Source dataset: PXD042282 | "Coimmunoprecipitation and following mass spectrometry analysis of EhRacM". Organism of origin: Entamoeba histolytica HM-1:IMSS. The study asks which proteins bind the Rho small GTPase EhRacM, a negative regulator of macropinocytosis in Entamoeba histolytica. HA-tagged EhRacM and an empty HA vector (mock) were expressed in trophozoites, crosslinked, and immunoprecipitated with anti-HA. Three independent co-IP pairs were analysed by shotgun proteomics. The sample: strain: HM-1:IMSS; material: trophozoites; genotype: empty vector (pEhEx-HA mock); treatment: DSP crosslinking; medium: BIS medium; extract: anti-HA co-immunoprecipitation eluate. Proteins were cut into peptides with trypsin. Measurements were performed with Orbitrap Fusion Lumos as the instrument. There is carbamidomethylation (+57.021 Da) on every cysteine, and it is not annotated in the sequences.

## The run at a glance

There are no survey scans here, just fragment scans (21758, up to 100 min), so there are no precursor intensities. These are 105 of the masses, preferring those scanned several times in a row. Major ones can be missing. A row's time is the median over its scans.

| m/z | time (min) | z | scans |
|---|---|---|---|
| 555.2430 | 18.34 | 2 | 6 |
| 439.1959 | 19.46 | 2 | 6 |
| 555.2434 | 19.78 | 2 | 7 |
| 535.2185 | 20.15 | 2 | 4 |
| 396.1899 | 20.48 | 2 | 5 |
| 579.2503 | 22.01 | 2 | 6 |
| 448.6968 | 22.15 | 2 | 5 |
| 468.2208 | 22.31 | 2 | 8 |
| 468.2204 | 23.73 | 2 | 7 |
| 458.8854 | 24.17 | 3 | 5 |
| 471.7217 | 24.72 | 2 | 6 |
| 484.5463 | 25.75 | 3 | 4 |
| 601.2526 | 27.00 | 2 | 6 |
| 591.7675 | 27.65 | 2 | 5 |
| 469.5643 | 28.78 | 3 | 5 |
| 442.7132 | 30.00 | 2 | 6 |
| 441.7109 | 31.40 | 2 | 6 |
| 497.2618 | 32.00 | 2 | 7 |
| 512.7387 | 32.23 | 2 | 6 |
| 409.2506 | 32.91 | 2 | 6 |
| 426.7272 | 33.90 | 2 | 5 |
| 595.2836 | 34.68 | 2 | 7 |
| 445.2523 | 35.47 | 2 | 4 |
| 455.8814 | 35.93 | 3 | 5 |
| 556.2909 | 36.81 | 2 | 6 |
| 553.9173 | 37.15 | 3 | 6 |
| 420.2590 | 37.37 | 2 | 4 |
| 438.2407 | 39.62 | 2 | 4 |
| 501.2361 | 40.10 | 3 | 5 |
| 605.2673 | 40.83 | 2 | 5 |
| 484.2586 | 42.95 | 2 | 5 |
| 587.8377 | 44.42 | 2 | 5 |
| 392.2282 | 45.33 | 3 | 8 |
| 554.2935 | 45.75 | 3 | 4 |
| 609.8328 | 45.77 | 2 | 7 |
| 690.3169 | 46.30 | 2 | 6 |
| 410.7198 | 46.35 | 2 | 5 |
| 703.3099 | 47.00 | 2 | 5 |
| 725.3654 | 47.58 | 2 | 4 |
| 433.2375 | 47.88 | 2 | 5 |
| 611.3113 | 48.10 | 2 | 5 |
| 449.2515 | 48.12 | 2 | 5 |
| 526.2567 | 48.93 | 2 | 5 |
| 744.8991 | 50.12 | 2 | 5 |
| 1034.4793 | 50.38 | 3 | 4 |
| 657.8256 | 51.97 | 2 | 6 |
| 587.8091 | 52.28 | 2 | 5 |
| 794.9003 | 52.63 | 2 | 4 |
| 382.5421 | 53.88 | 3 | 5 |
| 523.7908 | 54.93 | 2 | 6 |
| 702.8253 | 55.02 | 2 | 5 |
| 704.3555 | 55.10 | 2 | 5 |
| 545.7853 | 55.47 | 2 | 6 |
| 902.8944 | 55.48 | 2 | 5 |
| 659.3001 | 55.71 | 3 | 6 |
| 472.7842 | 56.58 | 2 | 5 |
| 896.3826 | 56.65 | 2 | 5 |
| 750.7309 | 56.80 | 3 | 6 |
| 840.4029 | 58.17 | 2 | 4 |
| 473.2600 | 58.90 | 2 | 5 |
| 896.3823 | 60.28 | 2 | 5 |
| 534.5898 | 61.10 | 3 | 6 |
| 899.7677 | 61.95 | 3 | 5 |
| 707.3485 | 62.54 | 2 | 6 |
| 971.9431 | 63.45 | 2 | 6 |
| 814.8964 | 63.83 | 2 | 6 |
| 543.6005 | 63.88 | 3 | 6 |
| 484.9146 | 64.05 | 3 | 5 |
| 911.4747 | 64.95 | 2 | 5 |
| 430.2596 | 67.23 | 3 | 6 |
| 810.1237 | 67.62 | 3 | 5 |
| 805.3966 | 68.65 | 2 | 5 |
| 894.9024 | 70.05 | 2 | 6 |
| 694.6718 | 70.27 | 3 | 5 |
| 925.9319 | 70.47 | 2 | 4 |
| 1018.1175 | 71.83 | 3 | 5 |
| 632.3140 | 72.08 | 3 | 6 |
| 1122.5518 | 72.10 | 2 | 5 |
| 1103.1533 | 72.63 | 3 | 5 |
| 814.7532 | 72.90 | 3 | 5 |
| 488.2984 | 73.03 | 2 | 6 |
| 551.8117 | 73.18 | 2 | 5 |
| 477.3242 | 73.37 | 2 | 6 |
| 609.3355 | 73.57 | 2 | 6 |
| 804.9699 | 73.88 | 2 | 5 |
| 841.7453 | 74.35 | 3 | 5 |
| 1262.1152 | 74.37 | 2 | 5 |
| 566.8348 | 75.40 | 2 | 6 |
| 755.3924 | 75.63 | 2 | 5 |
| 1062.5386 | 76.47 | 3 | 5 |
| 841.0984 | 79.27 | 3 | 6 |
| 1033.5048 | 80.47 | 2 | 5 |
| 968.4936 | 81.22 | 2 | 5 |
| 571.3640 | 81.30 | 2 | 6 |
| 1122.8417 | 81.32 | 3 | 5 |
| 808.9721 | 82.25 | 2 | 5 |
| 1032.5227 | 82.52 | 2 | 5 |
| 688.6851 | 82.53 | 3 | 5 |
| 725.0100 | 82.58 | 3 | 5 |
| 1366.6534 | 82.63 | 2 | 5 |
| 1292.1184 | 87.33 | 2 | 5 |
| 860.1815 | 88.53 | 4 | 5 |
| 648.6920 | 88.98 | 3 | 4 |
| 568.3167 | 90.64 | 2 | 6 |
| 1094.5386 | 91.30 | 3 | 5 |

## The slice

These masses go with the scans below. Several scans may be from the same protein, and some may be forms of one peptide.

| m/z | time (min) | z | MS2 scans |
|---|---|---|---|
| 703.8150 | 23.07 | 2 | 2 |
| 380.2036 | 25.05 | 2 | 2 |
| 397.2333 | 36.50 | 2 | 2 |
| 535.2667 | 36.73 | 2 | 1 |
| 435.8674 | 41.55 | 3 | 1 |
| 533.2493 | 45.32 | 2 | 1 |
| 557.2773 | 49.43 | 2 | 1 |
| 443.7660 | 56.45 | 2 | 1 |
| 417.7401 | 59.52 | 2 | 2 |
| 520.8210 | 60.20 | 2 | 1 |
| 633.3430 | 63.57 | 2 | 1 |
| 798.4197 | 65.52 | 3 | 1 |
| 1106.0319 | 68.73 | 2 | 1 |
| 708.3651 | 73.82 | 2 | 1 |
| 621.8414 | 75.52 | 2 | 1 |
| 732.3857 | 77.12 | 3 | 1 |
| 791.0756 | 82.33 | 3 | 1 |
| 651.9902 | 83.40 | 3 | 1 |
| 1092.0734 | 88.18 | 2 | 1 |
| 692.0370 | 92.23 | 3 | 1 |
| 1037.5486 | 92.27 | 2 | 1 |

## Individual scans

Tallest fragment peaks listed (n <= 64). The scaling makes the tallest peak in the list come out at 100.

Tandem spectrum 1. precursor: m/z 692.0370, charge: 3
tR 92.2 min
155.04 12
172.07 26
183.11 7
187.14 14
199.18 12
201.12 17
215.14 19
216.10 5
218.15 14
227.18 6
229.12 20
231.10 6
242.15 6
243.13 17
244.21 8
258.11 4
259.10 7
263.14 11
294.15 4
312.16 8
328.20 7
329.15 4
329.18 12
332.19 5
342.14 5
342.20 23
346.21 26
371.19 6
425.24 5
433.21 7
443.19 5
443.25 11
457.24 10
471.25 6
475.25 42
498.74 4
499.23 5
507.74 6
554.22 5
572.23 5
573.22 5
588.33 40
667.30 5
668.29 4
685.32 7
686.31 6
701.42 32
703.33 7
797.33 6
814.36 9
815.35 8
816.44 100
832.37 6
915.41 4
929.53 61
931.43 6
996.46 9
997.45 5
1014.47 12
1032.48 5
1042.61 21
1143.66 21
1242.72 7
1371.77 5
Fragment annotation: 155.04 [b2-NH3]; 172.07 [b2]; 187.14 [int TL-CO]; 199.18 [int LI-CO]; 201.12 [y2-NH3]; 215.14 [int TL]; 218.15 [y2]; 227.18 [int LI]; 229.12 [int EV]; 231.10 [int TE]; 243.13 [int EI]; 258.11 [int EQ]; 259.10 [b3]; 328.20 [y3-H2O]; 329.15 [int EQA]; 329.18 [y3-NH3]; 342.14 [b4-H2O]; 342.20 [int IEV]; 346.21 [y3]; 371.19 [int LEQ]; 443.19 [b5-H2O]; 443.25 [int IEVT]; 457.24 [y4-H2O]; 471.25 [int EIEV]; 475.25 [y4]; 572.23 [b6-H2O]; 573.22 [b6-NH3]; 588.33 [y5]; 685.32 [b7-H2O]; 701.42 [y6]; 703.33 [b7]; 814.36 [b8-H2O]; 815.35 [b8-NH3]; 816.44 [y7]; 832.37 [b8]; 929.53 [y8]; 931.43 [b9]; 1014.47 [b10-H2O]; 1032.48 [b10]; 1042.61 [y9]; 1143.66 [y10]; 1242.72 [y11]; 1371.77 [y12]
Proposed sequence: GNSTTEIEVTLIDLLEQAK (confidence 99%)

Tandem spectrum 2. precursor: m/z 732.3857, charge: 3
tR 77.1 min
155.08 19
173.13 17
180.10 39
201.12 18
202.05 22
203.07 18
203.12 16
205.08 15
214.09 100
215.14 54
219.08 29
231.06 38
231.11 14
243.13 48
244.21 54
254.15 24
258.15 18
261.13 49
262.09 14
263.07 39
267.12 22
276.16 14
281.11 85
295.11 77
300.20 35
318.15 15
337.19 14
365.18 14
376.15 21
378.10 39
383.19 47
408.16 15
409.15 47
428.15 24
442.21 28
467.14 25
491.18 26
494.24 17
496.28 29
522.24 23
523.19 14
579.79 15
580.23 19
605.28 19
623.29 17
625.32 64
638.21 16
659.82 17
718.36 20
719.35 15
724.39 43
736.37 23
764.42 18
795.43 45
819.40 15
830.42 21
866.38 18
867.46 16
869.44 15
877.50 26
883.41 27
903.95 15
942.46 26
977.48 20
Fragment annotation: 258.15 [y2-H2O]; 276.16 [y2]; 659.82 [b11²⁺]; 764.42 [y6]; 830.42 [b14²⁺]; 869.44 [y14²⁺]; 877.50 [y7]; 903.95 [b15²⁺]; 977.48 [y16²⁺]
Proposed sequence: LKDTHQEDITHLLDFLEK (confidence 90%)

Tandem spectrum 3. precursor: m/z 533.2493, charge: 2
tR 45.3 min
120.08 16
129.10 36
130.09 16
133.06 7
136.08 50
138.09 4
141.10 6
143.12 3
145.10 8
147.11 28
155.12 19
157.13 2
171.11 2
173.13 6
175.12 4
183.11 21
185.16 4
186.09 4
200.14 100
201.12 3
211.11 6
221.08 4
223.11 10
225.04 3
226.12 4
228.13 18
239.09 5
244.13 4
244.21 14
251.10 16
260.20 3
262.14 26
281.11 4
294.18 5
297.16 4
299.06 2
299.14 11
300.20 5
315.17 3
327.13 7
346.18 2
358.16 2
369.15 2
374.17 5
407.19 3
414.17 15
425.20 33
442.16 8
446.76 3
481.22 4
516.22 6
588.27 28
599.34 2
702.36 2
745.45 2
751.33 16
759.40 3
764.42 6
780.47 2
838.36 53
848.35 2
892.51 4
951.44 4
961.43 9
Fragment annotation: 129.10 [y1-H2O]; 130.09 [y1-NH3]; 136.08 [immonium Y]; 147.11 [y1]; 173.13 [int LS-CO]; 183.11 [int LS-H2O]; 200.14 [a2]; 201.12 [int LS]; 211.11 [b2-NH3]; 223.11 [int SY-CO]; 228.13 [b2]; 244.13 [y2-H2O]; 251.10 [int SY]; 262.14 [y2]; 297.16 [b3-H2O]; 299.14 [int YY-CO]; 315.17 [b3]; 327.13 [int YY]; 407.19 [y3-H2O]; 414.17 [int SYY]; 425.20 [y3]; 442.16 [int YYD]; 588.27 [y4]; 751.33 [y5]; 838.36 [y6]; 951.44 [y7]
Proposed sequence: NLSYYYDK (confidence 99%)

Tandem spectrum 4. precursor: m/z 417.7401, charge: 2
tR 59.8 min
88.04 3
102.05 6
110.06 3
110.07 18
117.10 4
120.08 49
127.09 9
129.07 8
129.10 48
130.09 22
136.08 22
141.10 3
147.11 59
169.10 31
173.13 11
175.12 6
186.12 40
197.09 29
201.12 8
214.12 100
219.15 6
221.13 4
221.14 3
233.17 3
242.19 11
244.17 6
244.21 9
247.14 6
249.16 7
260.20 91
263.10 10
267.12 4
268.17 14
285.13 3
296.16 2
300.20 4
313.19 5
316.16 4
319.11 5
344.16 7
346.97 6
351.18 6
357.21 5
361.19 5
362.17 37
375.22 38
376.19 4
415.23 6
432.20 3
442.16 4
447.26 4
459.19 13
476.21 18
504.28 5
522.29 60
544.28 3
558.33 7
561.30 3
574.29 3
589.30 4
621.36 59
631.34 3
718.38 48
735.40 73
Fragment annotation: 88.04 [immonium D]; 120.08 [immonium F]; 129.10 [y1-H2O]; 130.09 [y1-NH3]; 147.11 [y1]; 186.12 [a2]; 197.09 [b2-NH3]; 214.12 [b2]; 219.15 [int VF-CO]; 242.19 [y2-H2O]; 247.14 [int VF]; 260.20 [y2]; 263.10 [int FD]; 296.16 [b3-NH3]; 313.19 [b3]; 357.21 [y3-H2O]; 361.19 [int NVF]; 362.17 [int VFD]; 375.22 [y3]; 376.19 [int FDL]; 476.21 [int NVFD]; 504.28 [y4-H2O]; 522.29 [y4]; 621.36 [y5]; 718.38 [y6-NH3]; 735.40 [y6]
Proposed sequence: VNVFDLK (confidence 50%) or VNVFDIK (confidence 50%)
Leucine and isoleucine cannot be told apart here.

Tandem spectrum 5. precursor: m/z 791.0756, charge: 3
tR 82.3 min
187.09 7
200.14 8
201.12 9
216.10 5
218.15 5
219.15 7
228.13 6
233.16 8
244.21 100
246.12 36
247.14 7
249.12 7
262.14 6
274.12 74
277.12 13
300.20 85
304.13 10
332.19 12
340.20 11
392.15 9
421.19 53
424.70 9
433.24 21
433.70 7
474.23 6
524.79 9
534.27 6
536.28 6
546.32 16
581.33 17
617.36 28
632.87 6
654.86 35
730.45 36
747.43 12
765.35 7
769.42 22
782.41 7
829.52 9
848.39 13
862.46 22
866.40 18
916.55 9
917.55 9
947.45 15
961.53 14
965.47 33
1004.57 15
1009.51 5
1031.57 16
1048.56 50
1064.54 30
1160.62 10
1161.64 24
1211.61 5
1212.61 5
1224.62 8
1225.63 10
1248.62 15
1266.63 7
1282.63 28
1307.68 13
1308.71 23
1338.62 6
Fragment annotation: 200.14 [y2-H2O]; 201.12 [y2-NH3]; 218.15 [y2]; 332.19 [y3]; 392.15 [int FED]; 424.70 [b8-H2O²⁺]; 433.24 [y4]; 433.70 [b8²⁺]; 474.23 [b9-H2O²⁺]; 536.28 [b5]; 546.32 [y5]; 617.36 [y6]; 730.45 [y7]; 765.35 [b7]; 829.52 [y8]; 848.39 [b8-H2O]; 866.40 [b8]; 916.55 [y9]; 917.55 [y9+i]; 947.45 [b9-H2O]; 965.47 [b9]; 1031.57 [y10]; 1064.54 [b10]; 1160.62 [y11]; 1211.61 [b11]; 1212.61 [b11+i]; 1307.68 [y12]
Proposed sequence: LGHDINDTVVFEDSVLALTNAK (confidence 99%)

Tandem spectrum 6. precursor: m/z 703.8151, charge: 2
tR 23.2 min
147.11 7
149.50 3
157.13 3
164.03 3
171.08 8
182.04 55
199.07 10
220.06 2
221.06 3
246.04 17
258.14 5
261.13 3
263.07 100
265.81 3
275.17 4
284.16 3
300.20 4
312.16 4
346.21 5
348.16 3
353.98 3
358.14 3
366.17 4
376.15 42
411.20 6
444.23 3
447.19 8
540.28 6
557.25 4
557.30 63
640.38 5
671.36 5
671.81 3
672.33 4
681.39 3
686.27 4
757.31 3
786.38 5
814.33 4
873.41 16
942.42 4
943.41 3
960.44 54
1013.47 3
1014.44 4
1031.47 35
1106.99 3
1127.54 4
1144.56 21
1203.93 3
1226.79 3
Fragment annotation: 147.11 [y1]; 199.07 [b2-CH4SO]; 258.14 [y2-NH3]; 261.13 [int M[Oxidation]L]; 263.07 [b2]; 275.17 [y2]; 312.16 [b3-CH4SO]; 346.21 [y3]; 348.16 [a3]; 358.14 [b3-H2O]; 376.15 [b3]; 411.20 [int PNAQ]; 447.19 [b4]; 540.28 [y5-NH3]; 557.25 [b6-CH4SO]; 557.30 [y5]; 671.81 [prec-CH4SO²⁺]; 672.33 [y6]; 786.38 [y7]; 873.41 [y8]; 942.42 [y9-H2O]; 943.41 [y9-NH3]; 960.44 [y9]; 1013.47 [y10-H2O]; 1014.44 [y10-NH3]; 1031.47 [y10]; 1127.54 [y11-NH3]; 1144.56 [y11]
Proposed sequence: DM[Oxidation]LASSNDPNAQK (confidence 99%)

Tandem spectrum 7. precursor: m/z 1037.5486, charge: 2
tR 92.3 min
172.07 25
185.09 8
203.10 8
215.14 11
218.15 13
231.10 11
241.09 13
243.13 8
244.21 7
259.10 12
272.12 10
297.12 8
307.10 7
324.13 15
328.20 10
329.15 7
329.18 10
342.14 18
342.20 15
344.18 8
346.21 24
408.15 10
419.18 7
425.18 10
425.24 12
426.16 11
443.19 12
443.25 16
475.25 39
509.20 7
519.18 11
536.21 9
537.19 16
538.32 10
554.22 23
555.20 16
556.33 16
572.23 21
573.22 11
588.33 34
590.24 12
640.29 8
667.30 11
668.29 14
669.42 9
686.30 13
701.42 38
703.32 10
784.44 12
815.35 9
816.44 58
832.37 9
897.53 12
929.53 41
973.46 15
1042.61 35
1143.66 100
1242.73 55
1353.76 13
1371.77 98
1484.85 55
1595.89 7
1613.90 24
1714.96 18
Same neutral mass as scan 1, in a different charge state and at about the same time. Shared peaks include that scan's y5, y6, y7, y8, y9, y10, y11 and y12.
Fragment annotation: 172.07 [b2]; 185.09 [int TT-H2O]; 203.10 [int TT]; 215.14 [int TL]; 218.15 [y2]; 231.10 [int TE]; 241.09 [b3-H2O]; 243.13 [int EI]; 259.10 [b3]; 328.20 [y3-H2O]; 329.15 [int EQA]; 329.18 [y3-NH3]; 342.14 [b4-H2O]; 342.20 [int IEV]; 344.18 [int TEI]; 346.21 [y3]; 419.18 [int STTE]; 443.19 [b5-H2O]; 443.25 [int IEVT]; 475.25 [y4]; 572.23 [b6-H2O]; 573.22 [b6-NH3]; 588.33 [y5]; 590.24 [b6]; 686.30 [b7-NH3]; 701.42 [y6]; 703.32 [b7]; 815.35 [b8-NH3]; 816.44 [y7]; 832.37 [b8]; 929.53 [y8]; 1042.61 [y9]; 1143.66 [y10]; 1242.73 [y11]; 1353.76 [y12-H2O]; 1371.77 [y12]; 1484.85 [y13]; 1595.89 [y14-H2O]; 1613.90 [y14]; 1714.96 [y15]
Proposed sequence: GNSTTEIEVTLIDLLEQAK (confidence 99%)

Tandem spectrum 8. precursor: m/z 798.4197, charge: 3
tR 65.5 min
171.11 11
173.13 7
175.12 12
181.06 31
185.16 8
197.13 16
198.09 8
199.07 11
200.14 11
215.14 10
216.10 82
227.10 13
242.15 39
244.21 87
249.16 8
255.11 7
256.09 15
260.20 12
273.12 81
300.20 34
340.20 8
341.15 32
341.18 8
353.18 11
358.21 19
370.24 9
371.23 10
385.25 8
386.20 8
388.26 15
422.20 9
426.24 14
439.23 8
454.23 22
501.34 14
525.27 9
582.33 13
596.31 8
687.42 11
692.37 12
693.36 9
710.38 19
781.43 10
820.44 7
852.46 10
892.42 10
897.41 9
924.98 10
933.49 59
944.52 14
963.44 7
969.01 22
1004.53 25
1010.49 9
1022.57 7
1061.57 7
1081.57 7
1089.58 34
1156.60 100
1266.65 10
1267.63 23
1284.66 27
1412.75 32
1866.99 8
Fragment annotation: 171.11 [int GL]; 198.09 [b2-H2O]; 199.07 [b2-NH3]; 216.10 [b2]; 227.10 [int PE]; 242.15 [int LQ]; 255.11 [b3-H2O]; 256.09 [b3-NH3]; 260.20 [y2]; 273.12 [b3]; 341.15 [int PEN]; 358.21 [a4]; 370.24 [y3-H2O]; 371.23 [y3-NH3]; 386.20 [b4]; 388.26 [y3]; 439.23 [b5-H2O]; 454.23 [int PENI]; 501.34 [y4]; 582.33 [int PENIK]; 687.42 [y5]; 710.38 [int PENIKQ]; 820.44 [y13²⁺]; 924.98 [y15-NH3²⁺]; 933.49 [y15²⁺]; 944.52 [y7]; 969.01 [y16²⁺]; 1004.53 [y17²⁺]; 1089.58 [y19²⁺]; 1156.60 [y9]; 1266.65 [y10-H2O]; 1267.63 [y10-NH3]; 1284.66 [y10]; 1412.75 [y11]
Proposed sequence: SQGLAAPENIKQPDEQWLQIK (confidence 99%)

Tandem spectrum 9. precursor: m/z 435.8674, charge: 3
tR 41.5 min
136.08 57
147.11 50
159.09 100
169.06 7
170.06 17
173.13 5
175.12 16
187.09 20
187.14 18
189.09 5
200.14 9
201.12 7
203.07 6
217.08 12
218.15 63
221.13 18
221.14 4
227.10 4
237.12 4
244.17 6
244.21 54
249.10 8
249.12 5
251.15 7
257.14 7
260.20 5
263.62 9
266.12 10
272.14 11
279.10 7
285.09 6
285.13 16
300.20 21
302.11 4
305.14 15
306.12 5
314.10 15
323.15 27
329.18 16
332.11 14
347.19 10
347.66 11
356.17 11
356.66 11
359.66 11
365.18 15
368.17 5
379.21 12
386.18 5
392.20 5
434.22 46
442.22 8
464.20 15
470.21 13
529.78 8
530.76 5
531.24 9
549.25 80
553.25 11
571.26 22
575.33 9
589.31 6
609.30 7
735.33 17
Fragment annotation: 147.11 [y1]; 159.09 [immonium W]; 169.06 [b2-NH3]; 189.09 [int SE-CO]; 200.14 [y2-H2O]; 201.12 [y2-NH3]; 203.07 [int DS]; 217.08 [int SE]; 218.15 [y2]; 221.13 [int FT-CO]; 249.12 [int FT]; 257.14 [int HF-CO]; 266.12 [y5-H2O²⁺]; 285.13 [int HF]; 302.11 [int WD]; 305.14 [b3-H2O]; 306.12 [b3-NH3]; 314.10 [int DSE-H2O]; 323.15 [b3]; 329.18 [y3-H2O]; 332.11 [int DSE]; 347.19 [y3]; 359.66 [y6-NH3²⁺]; 368.17 [y6²⁺]; 386.18 [int HFT]; 434.22 [y4]; 442.22 [a4]; 470.21 [b4]; 531.24 [y5-H2O]; 549.25 [y5]; 553.25 [b5-H2O]; 571.26 [b5]; 735.33 [y6]
Proposed sequence: GQHFTWDSEAK (confidence 99%)

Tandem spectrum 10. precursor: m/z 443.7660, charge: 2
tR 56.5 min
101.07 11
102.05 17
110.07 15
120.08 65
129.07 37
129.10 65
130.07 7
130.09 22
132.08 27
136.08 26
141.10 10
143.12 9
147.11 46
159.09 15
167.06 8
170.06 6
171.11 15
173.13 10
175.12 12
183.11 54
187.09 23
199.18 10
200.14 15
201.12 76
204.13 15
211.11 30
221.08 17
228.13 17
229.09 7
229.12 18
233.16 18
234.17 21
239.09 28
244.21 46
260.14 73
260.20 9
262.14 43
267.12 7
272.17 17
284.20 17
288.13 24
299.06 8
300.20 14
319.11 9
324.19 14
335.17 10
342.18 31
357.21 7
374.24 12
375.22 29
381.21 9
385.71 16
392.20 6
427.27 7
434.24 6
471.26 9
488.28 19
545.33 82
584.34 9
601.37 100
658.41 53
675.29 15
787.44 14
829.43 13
Fragment annotation: 102.05 [a1]; 129.10 [y1-H2O]; 130.09 [y1-NH3]; 147.11 [y1]; 201.12 [a2]; 211.11 [b2-H2O]; 229.12 [b2]; 262.14 [y2]; 284.20 [int LGL]; 324.19 [b3-H2O]; 357.21 [y3-H2O]; 375.22 [y3]; 381.21 [b4-H2O]; 545.33 [y5]; 658.41 [y6]
Proposed sequence: EVLGLIDK (confidence 90%)

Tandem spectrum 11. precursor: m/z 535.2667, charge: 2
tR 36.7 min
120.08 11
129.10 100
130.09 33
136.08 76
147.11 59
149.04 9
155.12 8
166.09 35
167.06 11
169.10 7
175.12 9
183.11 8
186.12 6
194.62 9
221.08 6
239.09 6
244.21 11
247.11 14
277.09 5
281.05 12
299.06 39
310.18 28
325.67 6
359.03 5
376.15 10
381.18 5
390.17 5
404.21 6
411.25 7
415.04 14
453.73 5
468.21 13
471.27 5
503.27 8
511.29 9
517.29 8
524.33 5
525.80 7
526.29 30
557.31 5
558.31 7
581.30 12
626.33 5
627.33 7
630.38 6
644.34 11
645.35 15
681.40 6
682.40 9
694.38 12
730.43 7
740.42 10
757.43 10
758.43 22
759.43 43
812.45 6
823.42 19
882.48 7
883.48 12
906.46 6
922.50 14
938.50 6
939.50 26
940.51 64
Fragment annotation: 129.10 [y1-H2O]; 130.09 [y1-NH3]; 147.11 [y1]; 183.11 [b2-CH4SO]; 247.11 [b2]; 376.15 [b3]; 381.18 [y3]; 404.21 [y4-CH4SO]; 468.21 [y4]; 503.27 [prec-CH4SO²⁺]; 517.29 [y5-CH4SO]; 581.30 [y5]; 630.38 [y6-CH4SO]; 694.38 [y6]; 759.43 [y7-CH4SO]; 823.42 [y7]; 906.46 [y8-CH4SO]
Proposed sequence: VM[Oxidation]ELLSSM[Oxidation]K (confidence 99%)

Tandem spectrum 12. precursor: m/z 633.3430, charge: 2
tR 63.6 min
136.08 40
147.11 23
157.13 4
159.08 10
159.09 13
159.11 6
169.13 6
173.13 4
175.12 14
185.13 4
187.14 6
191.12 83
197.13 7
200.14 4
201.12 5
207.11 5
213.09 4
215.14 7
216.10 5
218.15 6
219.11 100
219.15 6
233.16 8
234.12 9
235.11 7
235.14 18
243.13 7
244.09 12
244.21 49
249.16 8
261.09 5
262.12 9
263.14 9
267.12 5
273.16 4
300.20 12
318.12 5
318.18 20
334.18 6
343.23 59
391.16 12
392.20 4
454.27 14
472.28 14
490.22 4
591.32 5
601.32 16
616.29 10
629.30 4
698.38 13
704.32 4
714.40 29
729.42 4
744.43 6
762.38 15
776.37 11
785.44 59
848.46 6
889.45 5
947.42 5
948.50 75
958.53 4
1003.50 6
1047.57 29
Fragment annotation: 136.08 [immonium Y]; 147.11 [y1]; 157.13 [int AL-CO]; 169.13 [int PV-CO]; 185.13 [int AL]; 191.12 [a2]; 197.13 [int PV]; 207.11 [int YA-CO]; 215.14 [int LE-CO]; 219.11 [b2]; 235.11 [int YA]; 235.14 [int VY-CO]; 243.13 [int LE]; 263.14 [int VY]; 318.18 [b3]; 334.18 [int VYA]; 343.23 [y3]; 454.27 [y4-H2O]; 472.28 [y4]; 601.32 [y5]; 714.40 [y6]; 785.44 [y7]; 948.50 [y8]; 1047.57 [y9]
Proposed sequence: AFVYALEEPVK (confidence 99%)

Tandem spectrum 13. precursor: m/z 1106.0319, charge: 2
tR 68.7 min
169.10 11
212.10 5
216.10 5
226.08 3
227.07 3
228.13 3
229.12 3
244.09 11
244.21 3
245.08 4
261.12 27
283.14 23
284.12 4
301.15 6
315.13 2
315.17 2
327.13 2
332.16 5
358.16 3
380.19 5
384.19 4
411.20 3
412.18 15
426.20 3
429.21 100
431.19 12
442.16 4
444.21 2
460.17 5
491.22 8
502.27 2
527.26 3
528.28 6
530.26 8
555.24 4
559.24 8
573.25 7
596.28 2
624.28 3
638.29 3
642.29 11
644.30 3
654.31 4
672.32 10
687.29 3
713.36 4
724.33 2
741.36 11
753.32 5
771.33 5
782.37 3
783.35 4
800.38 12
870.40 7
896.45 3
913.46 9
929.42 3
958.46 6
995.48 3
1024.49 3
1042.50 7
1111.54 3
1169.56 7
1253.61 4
Fragment annotation: 169.10 [int PA]; 212.10 [int PN]; 216.10 [int SQ]; 227.07 [int DE-H2O]; 228.13 [int QV]; 229.12 [b2]; 244.09 [y2-NH3]; 245.08 [int DE]; 261.12 [y2]; 283.14 [int NPA]; 315.13 [y3-NH3]; 315.17 [int SQV]; 332.16 [y3]; 358.16 [b3]; 380.19 [int PNPA]; 411.20 [y4-H2O]; 412.18 [y4-NH3]; 429.21 [y4]; 431.19 [int PAFD]; 444.21 [int ESQV]; 460.17 [int DESQ]; 527.26 [int PNPAF]; 528.28 [y5]; 530.26 [int PAFDV]; 555.24 [b5-H2O]; 573.25 [b5]; 642.29 [int PNPAFD]; 654.31 [b6-H2O]; 672.32 [b6]; 782.37 [b7-H2O]; 783.35 [b7-NH3]; 800.38 [b7]; 913.46 [b8]; 958.46 [y9]; 1024.49 [b9-H2O]; 1042.50 [b9]; 1169.56 [y11]
Proposed sequence: IDESQVQIEPNPAFDVPANQ (confidence 99%)

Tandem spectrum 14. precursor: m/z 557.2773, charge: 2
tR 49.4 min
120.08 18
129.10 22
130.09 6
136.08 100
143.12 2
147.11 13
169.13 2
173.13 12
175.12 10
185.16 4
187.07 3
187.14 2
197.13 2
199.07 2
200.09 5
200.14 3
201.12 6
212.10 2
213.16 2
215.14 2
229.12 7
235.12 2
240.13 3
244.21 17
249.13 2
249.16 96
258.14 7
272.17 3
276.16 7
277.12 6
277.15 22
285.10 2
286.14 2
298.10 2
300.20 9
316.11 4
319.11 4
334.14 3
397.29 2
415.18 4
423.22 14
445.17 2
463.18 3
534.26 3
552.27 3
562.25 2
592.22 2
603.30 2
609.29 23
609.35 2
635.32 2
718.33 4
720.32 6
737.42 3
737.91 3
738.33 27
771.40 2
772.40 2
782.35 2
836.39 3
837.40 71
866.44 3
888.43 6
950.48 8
Fragment annotation: 120.08 [immonium F]; 129.10 [y1-H2O]; 130.09 [y1-NH3]; 136.08 [immonium Y]; 147.11 [y1]; 185.16 [int IV-CO]; 187.07 [int EG]; 201.12 [int VE-CO]; 213.16 [int IV]; 229.12 [int VE]; 249.16 [a2]; 258.14 [y2-H2O]; 276.16 [y2]; 277.12 [int EF]; 277.15 [b2]; 286.14 [int VEG]; 298.10 [int EGE-H2O]; 316.11 [int EGE]; 334.14 [int GEF]; 415.18 [int VEGE]; 423.22 [y3]; 463.18 [int EGEF]; 534.26 [y4-H2O]; 552.27 [y4]; 609.29 [y5]; 720.32 [y6-H2O]; 738.33 [y6]; 837.40 [y7]; 950.48 [y8]
Proposed sequence: YIVEGEFEK (confidence 99%)

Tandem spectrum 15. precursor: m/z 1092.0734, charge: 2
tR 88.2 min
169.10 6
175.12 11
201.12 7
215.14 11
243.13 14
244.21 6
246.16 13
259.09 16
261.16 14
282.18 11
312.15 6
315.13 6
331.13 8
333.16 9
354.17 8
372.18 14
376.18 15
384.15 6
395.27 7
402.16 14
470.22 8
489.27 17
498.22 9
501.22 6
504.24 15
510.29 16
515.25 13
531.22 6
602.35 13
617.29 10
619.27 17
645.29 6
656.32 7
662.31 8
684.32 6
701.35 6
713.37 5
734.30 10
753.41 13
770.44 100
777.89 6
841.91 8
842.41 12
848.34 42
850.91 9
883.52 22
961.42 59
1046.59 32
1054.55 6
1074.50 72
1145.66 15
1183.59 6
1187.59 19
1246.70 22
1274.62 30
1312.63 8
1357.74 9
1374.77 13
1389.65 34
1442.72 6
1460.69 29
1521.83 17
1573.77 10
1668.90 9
Fragment annotation: 201.12 [b2]; 261.16 [y2]; 282.18 [int LPA]; 312.15 [b3-H2O]; 315.13 [int ENA]; 331.13 [int SEN]; 333.16 [int NAF]; 376.18 [y3]; 395.27 [int LPAL]; 402.16 [int SENA]; 489.27 [y4]; 498.22 [b5-NH3]; 510.29 [int PALLD]; 515.25 [b5]; 602.35 [y5]; 645.29 [b6-NH3]; 662.31 [b6]; 753.41 [y7-NH3]; 770.44 [y7]; 883.52 [y8]; 1046.59 [y9]; 1145.66 [y10]; 1246.70 [y11]; 1357.74 [y12-NH3]; 1374.77 [y12]; 1521.83 [y13]; 1668.90 [y14]
Proposed sequence: LSENAFFQTVYLPALLDNK (confidence 99%)

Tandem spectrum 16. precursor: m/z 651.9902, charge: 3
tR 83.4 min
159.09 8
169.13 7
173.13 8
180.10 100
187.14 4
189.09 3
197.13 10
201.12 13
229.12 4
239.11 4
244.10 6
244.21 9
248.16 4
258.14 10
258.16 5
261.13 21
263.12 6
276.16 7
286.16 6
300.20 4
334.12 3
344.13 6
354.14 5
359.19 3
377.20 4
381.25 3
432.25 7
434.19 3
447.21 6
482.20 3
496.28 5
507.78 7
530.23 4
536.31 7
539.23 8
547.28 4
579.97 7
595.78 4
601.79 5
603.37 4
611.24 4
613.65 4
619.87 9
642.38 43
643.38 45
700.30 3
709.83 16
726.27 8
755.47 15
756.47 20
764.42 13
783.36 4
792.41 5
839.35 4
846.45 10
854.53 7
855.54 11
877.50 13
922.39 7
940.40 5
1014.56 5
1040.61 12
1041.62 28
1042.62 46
Compared with scan 2, the neutral mass is about 241.19 Da lighter. Shared peaks include that scan's y2, y6 and y7. Shifted by that mass, divided by the ion's charge: that scan's b11²⁺ to 539.23 (b9²⁺ here), b14²⁺ to 709.83 (b12²⁺ here), b15²⁺ to 783.36 (b13²⁺ here).
Fragment annotation: 189.09 [a2]; 258.14 [y2-H2O]; 276.16 [y2]; 354.14 [b3]; 482.20 [b4]; 507.78 [y8²⁺]; 530.23 [b9-H2O²⁺]; 536.31 [y4]; 539.23 [b9²⁺]; 579.97 [y14³⁺]; 595.78 [b10²⁺]; 611.24 [b5]; 613.65 [y15³⁺]; 709.83 [b12²⁺]; 726.27 [b6]; 764.42 [y6]; 783.36 [b13²⁺]; 792.41 [y13-NH3²⁺]; 839.35 [b7]; 877.50 [y7]; 922.39 [b8-H2O]; 940.40 [b8]; 1014.56 [y8]
Proposed sequence: DTHQEDITHLLDFLEK (confidence 99%)
Probable co-eluting peptide: LM[Oxidation]WVIPLGLDK, 2+, precursor 650.87. Ions: 261.13 [b2]; 432.25 [y4]; 447.21 [b3]; 642.38 [y6]; 755.47 [y7]; 854.53 [y8]; 1040.61 [y9]

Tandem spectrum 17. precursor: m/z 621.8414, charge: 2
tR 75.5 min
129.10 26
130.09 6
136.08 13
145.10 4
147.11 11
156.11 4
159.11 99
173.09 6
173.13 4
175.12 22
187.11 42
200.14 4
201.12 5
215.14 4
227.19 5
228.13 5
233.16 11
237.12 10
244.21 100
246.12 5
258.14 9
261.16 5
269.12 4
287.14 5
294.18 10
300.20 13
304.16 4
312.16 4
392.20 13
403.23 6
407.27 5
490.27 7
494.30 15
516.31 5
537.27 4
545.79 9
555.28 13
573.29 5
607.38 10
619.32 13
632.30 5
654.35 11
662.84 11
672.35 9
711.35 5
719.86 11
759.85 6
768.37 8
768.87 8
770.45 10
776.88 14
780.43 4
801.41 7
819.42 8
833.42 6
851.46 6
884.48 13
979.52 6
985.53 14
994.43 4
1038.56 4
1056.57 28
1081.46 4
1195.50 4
Fragment annotation: 129.10 [y1-H2O]; 130.09 [y1-NH3]; 136.08 [immonium Y]; 147.11 [y1]; 159.11 [a2]; 187.11 [b2]; 258.14 [b3]; 269.12 [int ATN-H2O]; 287.14 [int ATN]; 294.18 [y2]; 407.27 [y3]; 494.30 [y4]; 607.38 [y5]; 770.45 [y6]; 884.48 [y7]; 985.53 [y8]; 1038.56 [y9-H2O]; 1056.57 [y9]
Proposed sequence: SVATNYLSLFK (confidence 99%)

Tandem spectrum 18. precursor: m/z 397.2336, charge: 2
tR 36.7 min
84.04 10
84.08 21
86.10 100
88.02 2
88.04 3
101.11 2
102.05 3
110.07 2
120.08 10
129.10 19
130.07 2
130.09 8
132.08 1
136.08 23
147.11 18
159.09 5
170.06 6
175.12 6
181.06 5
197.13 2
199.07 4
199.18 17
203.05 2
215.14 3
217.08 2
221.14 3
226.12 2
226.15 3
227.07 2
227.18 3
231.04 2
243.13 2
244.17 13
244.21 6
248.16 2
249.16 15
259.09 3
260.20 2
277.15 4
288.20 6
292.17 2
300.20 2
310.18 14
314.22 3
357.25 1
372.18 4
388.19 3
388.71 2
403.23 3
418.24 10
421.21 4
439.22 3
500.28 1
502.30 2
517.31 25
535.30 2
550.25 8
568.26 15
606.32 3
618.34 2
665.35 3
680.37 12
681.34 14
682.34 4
Fragment annotation: 86.10 [immonium L/I]; 136.08 [immonium Y]; 175.12 [y1]; 249.16 [a2]; 277.15 [b2]; 388.71 [prec-NH3²⁺]; 418.24 [y4]; 500.28 [y5-NH3]; 517.31 [y5]; 680.37 [y6]
Proposed sequence: IYVGSVR (confidence 65%)

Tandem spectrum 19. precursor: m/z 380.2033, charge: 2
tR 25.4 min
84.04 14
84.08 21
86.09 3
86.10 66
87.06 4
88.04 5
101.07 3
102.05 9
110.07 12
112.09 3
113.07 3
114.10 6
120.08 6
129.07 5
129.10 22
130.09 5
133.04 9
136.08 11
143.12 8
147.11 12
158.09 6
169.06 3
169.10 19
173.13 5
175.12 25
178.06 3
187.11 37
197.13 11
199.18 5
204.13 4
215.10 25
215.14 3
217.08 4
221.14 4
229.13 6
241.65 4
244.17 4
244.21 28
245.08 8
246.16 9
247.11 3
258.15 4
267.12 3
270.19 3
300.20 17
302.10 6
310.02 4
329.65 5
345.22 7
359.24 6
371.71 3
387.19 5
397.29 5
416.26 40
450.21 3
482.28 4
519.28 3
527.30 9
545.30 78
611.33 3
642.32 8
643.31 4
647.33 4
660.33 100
Fragment annotation: 84.04 [immonium E-H2O]; 86.10 [immonium L/I]; 88.04 [immonium D]; 102.05 [immonium E]; 112.09 [immonium R-NH3]; 158.09 [y1-NH3]; 175.12 [y1]; 187.11 [a2]; 215.10 [b2]; 217.08 [int DE-CO]; 229.13 [y2-NH3]; 245.08 [int DE]; 246.16 [y2]; 302.10 [int DEG]; 359.24 [y3]; 416.26 [y4]; 527.30 [y5-H2O]; 545.30 [y5]; 642.32 [y6-H2O]; 643.31 [y6-NH3]; 660.33 [y6]
Proposed sequence: VDEGLAR (confidence 99%)

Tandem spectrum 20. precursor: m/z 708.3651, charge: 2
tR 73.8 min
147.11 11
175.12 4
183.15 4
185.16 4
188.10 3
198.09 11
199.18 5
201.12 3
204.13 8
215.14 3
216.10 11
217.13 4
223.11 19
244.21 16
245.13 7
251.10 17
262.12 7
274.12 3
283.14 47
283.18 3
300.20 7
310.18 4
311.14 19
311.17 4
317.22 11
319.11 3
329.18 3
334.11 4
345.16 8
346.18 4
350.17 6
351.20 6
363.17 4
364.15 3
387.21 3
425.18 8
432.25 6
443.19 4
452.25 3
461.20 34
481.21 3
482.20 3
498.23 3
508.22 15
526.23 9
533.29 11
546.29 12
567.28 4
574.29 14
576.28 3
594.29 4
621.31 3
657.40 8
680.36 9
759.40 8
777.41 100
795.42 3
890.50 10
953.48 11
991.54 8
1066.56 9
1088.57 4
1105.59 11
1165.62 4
Fragment annotation: 147.11 [y1]; 188.10 [int NT-CO]; 198.09 [int NT-H2O]; 204.13 [y2]; 215.14 [int TI]; 216.10 [int NT]; 217.13 [int PF-CO]; 245.13 [int PF]; 262.12 [int FN]; 283.14 [a2]; 311.14 [b2]; 311.17 [int NTI-H2O]; 317.22 [y3]; 329.18 [int NTI]; 345.16 [int FNT-H2O]; 346.18 [int PFT]; 363.17 [int FNT]; 364.15 [int FTD]; 425.18 [b3]; 432.25 [y4]; 461.20 [int PFTD]; 498.23 [a4]; 508.22 [b4-H2O]; 526.23 [b4]; 533.29 [y5]; 574.29 [int PFTDI]; 621.31 [b5-H2O]; 680.36 [y6]; 759.40 [y7-H2O]; 777.41 [y7]; 890.50 [y8]; 991.54 [y9]; 1088.57 [y10-NH3]; 1105.59 [y10]
Proposed sequence: YFNTIPFTDIGK (confidence 99%)

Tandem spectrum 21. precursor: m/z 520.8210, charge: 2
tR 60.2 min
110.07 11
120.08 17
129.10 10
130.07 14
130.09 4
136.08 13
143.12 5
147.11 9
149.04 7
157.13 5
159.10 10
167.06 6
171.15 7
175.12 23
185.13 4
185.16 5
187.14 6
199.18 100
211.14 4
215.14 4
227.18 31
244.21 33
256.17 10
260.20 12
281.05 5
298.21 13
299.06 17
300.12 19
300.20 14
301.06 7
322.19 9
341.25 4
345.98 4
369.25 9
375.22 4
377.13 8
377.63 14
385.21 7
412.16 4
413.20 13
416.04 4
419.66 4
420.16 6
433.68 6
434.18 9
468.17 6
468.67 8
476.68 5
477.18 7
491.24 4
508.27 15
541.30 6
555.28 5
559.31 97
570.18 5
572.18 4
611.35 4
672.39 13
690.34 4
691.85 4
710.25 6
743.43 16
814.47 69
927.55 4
Fragment annotation: 129.10 [y1-H2O]; 130.09 [y1-NH3]; 147.11 [y1]; 157.13 [int IA-CO]; 185.13 [int IA]; 199.18 [a2]; 211.14 [int IP]; 227.18 [b2]; 256.17 [int IAA]; 260.20 [y2]; 298.21 [b3]; 300.12 [int PSD]; 341.25 [a4]; 369.25 [b4]; 375.22 [y3]; 413.20 [int IPSD]; 541.30 [y5-H2O]; 559.31 [y5]; 672.39 [y6]; 743.43 [y7]; 814.47 [y8]; 927.55 [y9]
Proposed sequence: LIAAIPSDLK (confidence 99%)

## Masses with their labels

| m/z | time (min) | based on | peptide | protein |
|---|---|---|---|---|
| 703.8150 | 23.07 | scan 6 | DM[Oxidation]LASSNDPNAQK | Uncharacterized protein (C4LXX4) |
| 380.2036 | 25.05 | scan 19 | VDEGLAR | Uncharacterized protein (C4LXX4) |
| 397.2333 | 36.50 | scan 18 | IYVGSVR (uncertain) | HAD hydrolase, family IA, variant 3 (C4LU14), if the peptide is right |
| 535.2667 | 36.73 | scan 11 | VM[Oxidation]ELLSSM[Oxidation]K | Uncharacterized protein (C4LXX4) |
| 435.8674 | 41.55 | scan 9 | GQHFTWDSEAK | Uncharacterized protein (C4LXX4) |
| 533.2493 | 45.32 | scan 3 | NLSYYYDK | Uncharacterized protein (B1N310) |
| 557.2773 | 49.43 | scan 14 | YIVEGEFEK | Uncharacterized protein (C4LXX4) |
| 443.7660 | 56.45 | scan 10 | EVLGLIDK | Uncharacterized protein (C4LXX4) |
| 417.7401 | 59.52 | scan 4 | VNVFDLK (I or L uncertain) | Uncharacterized protein (C4LXX4) |
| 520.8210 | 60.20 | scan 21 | LIAAIPSDLK | Uncharacterized protein (C4LXX4) |
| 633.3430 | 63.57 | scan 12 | AFVYALEEPVK | Uncharacterized protein (C4LXX4) |
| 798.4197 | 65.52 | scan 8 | SQGLAAPENIKQPDEQWLQIK | Uncharacterized protein (C4LXX4) |
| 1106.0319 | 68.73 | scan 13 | IDESQVQIEPNPAFDVPANQ | Uncharacterized protein (B1N310) |
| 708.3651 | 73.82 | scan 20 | YFNTIPFTDIGK | Uncharacterized protein (C4LXX4) |
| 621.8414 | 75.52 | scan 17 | SVATNYLSLFK | HAD hydrolase, family IA, variant 3 (C4LU14) |
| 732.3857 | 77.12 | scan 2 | LKDTHQEDITHLLDFLEK | Uncharacterized protein (C4LXX4) |
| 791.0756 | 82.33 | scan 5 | LGHDINDTVVFEDSVLALTNAK | HAD hydrolase, family IA, variant 3 (C4LU14) |
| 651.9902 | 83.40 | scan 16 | DTHQEDITHLLDFLEK | Uncharacterized protein (C4LXX4) |
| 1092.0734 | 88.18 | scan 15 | LSENAFFQTVYLPALLDNK | Uncharacterized protein (C4LXX4) |
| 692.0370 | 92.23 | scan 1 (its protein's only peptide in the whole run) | GNSTTEIEVTLIDLLEQAK | Trafficking protein particle complex subunit (C4M937) (rests on one peptide) |
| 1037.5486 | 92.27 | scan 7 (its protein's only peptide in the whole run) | GNSTTEIEVTLIDLLEQAK | Trafficking protein particle complex subunit (C4M937) (rests on one peptide) |

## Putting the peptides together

- Scans 2, 4, 6, 8, 9, 10, 11, 12, 14, 15, 16, 19, 20 and 21: 14 peptides of Uncharacterized protein (EHI_035430, C4LXX4). These scans cover residues 1419-1439, 1453-1463, 1482-1520, 1532-1549, 1576-1587, 1590-1597, 1624-1632, 1634-1647, 1739-1748 and 1779-1791 of its 1801 residues.
- Scans 3 and 13: 2 peptides of Uncharacterized protein (EHI_167090, B1N310). These scans cover residues 128-135 and 227-246 of its 246 residues.
- Scans 5 and 17: 2 peptides of HAD hydrolase, family IA, variant 3 (EHI_068210, C4LU14). These scans cover residues 51-61 and 157-178 of its 213 residues. Scan 18 may belong here too.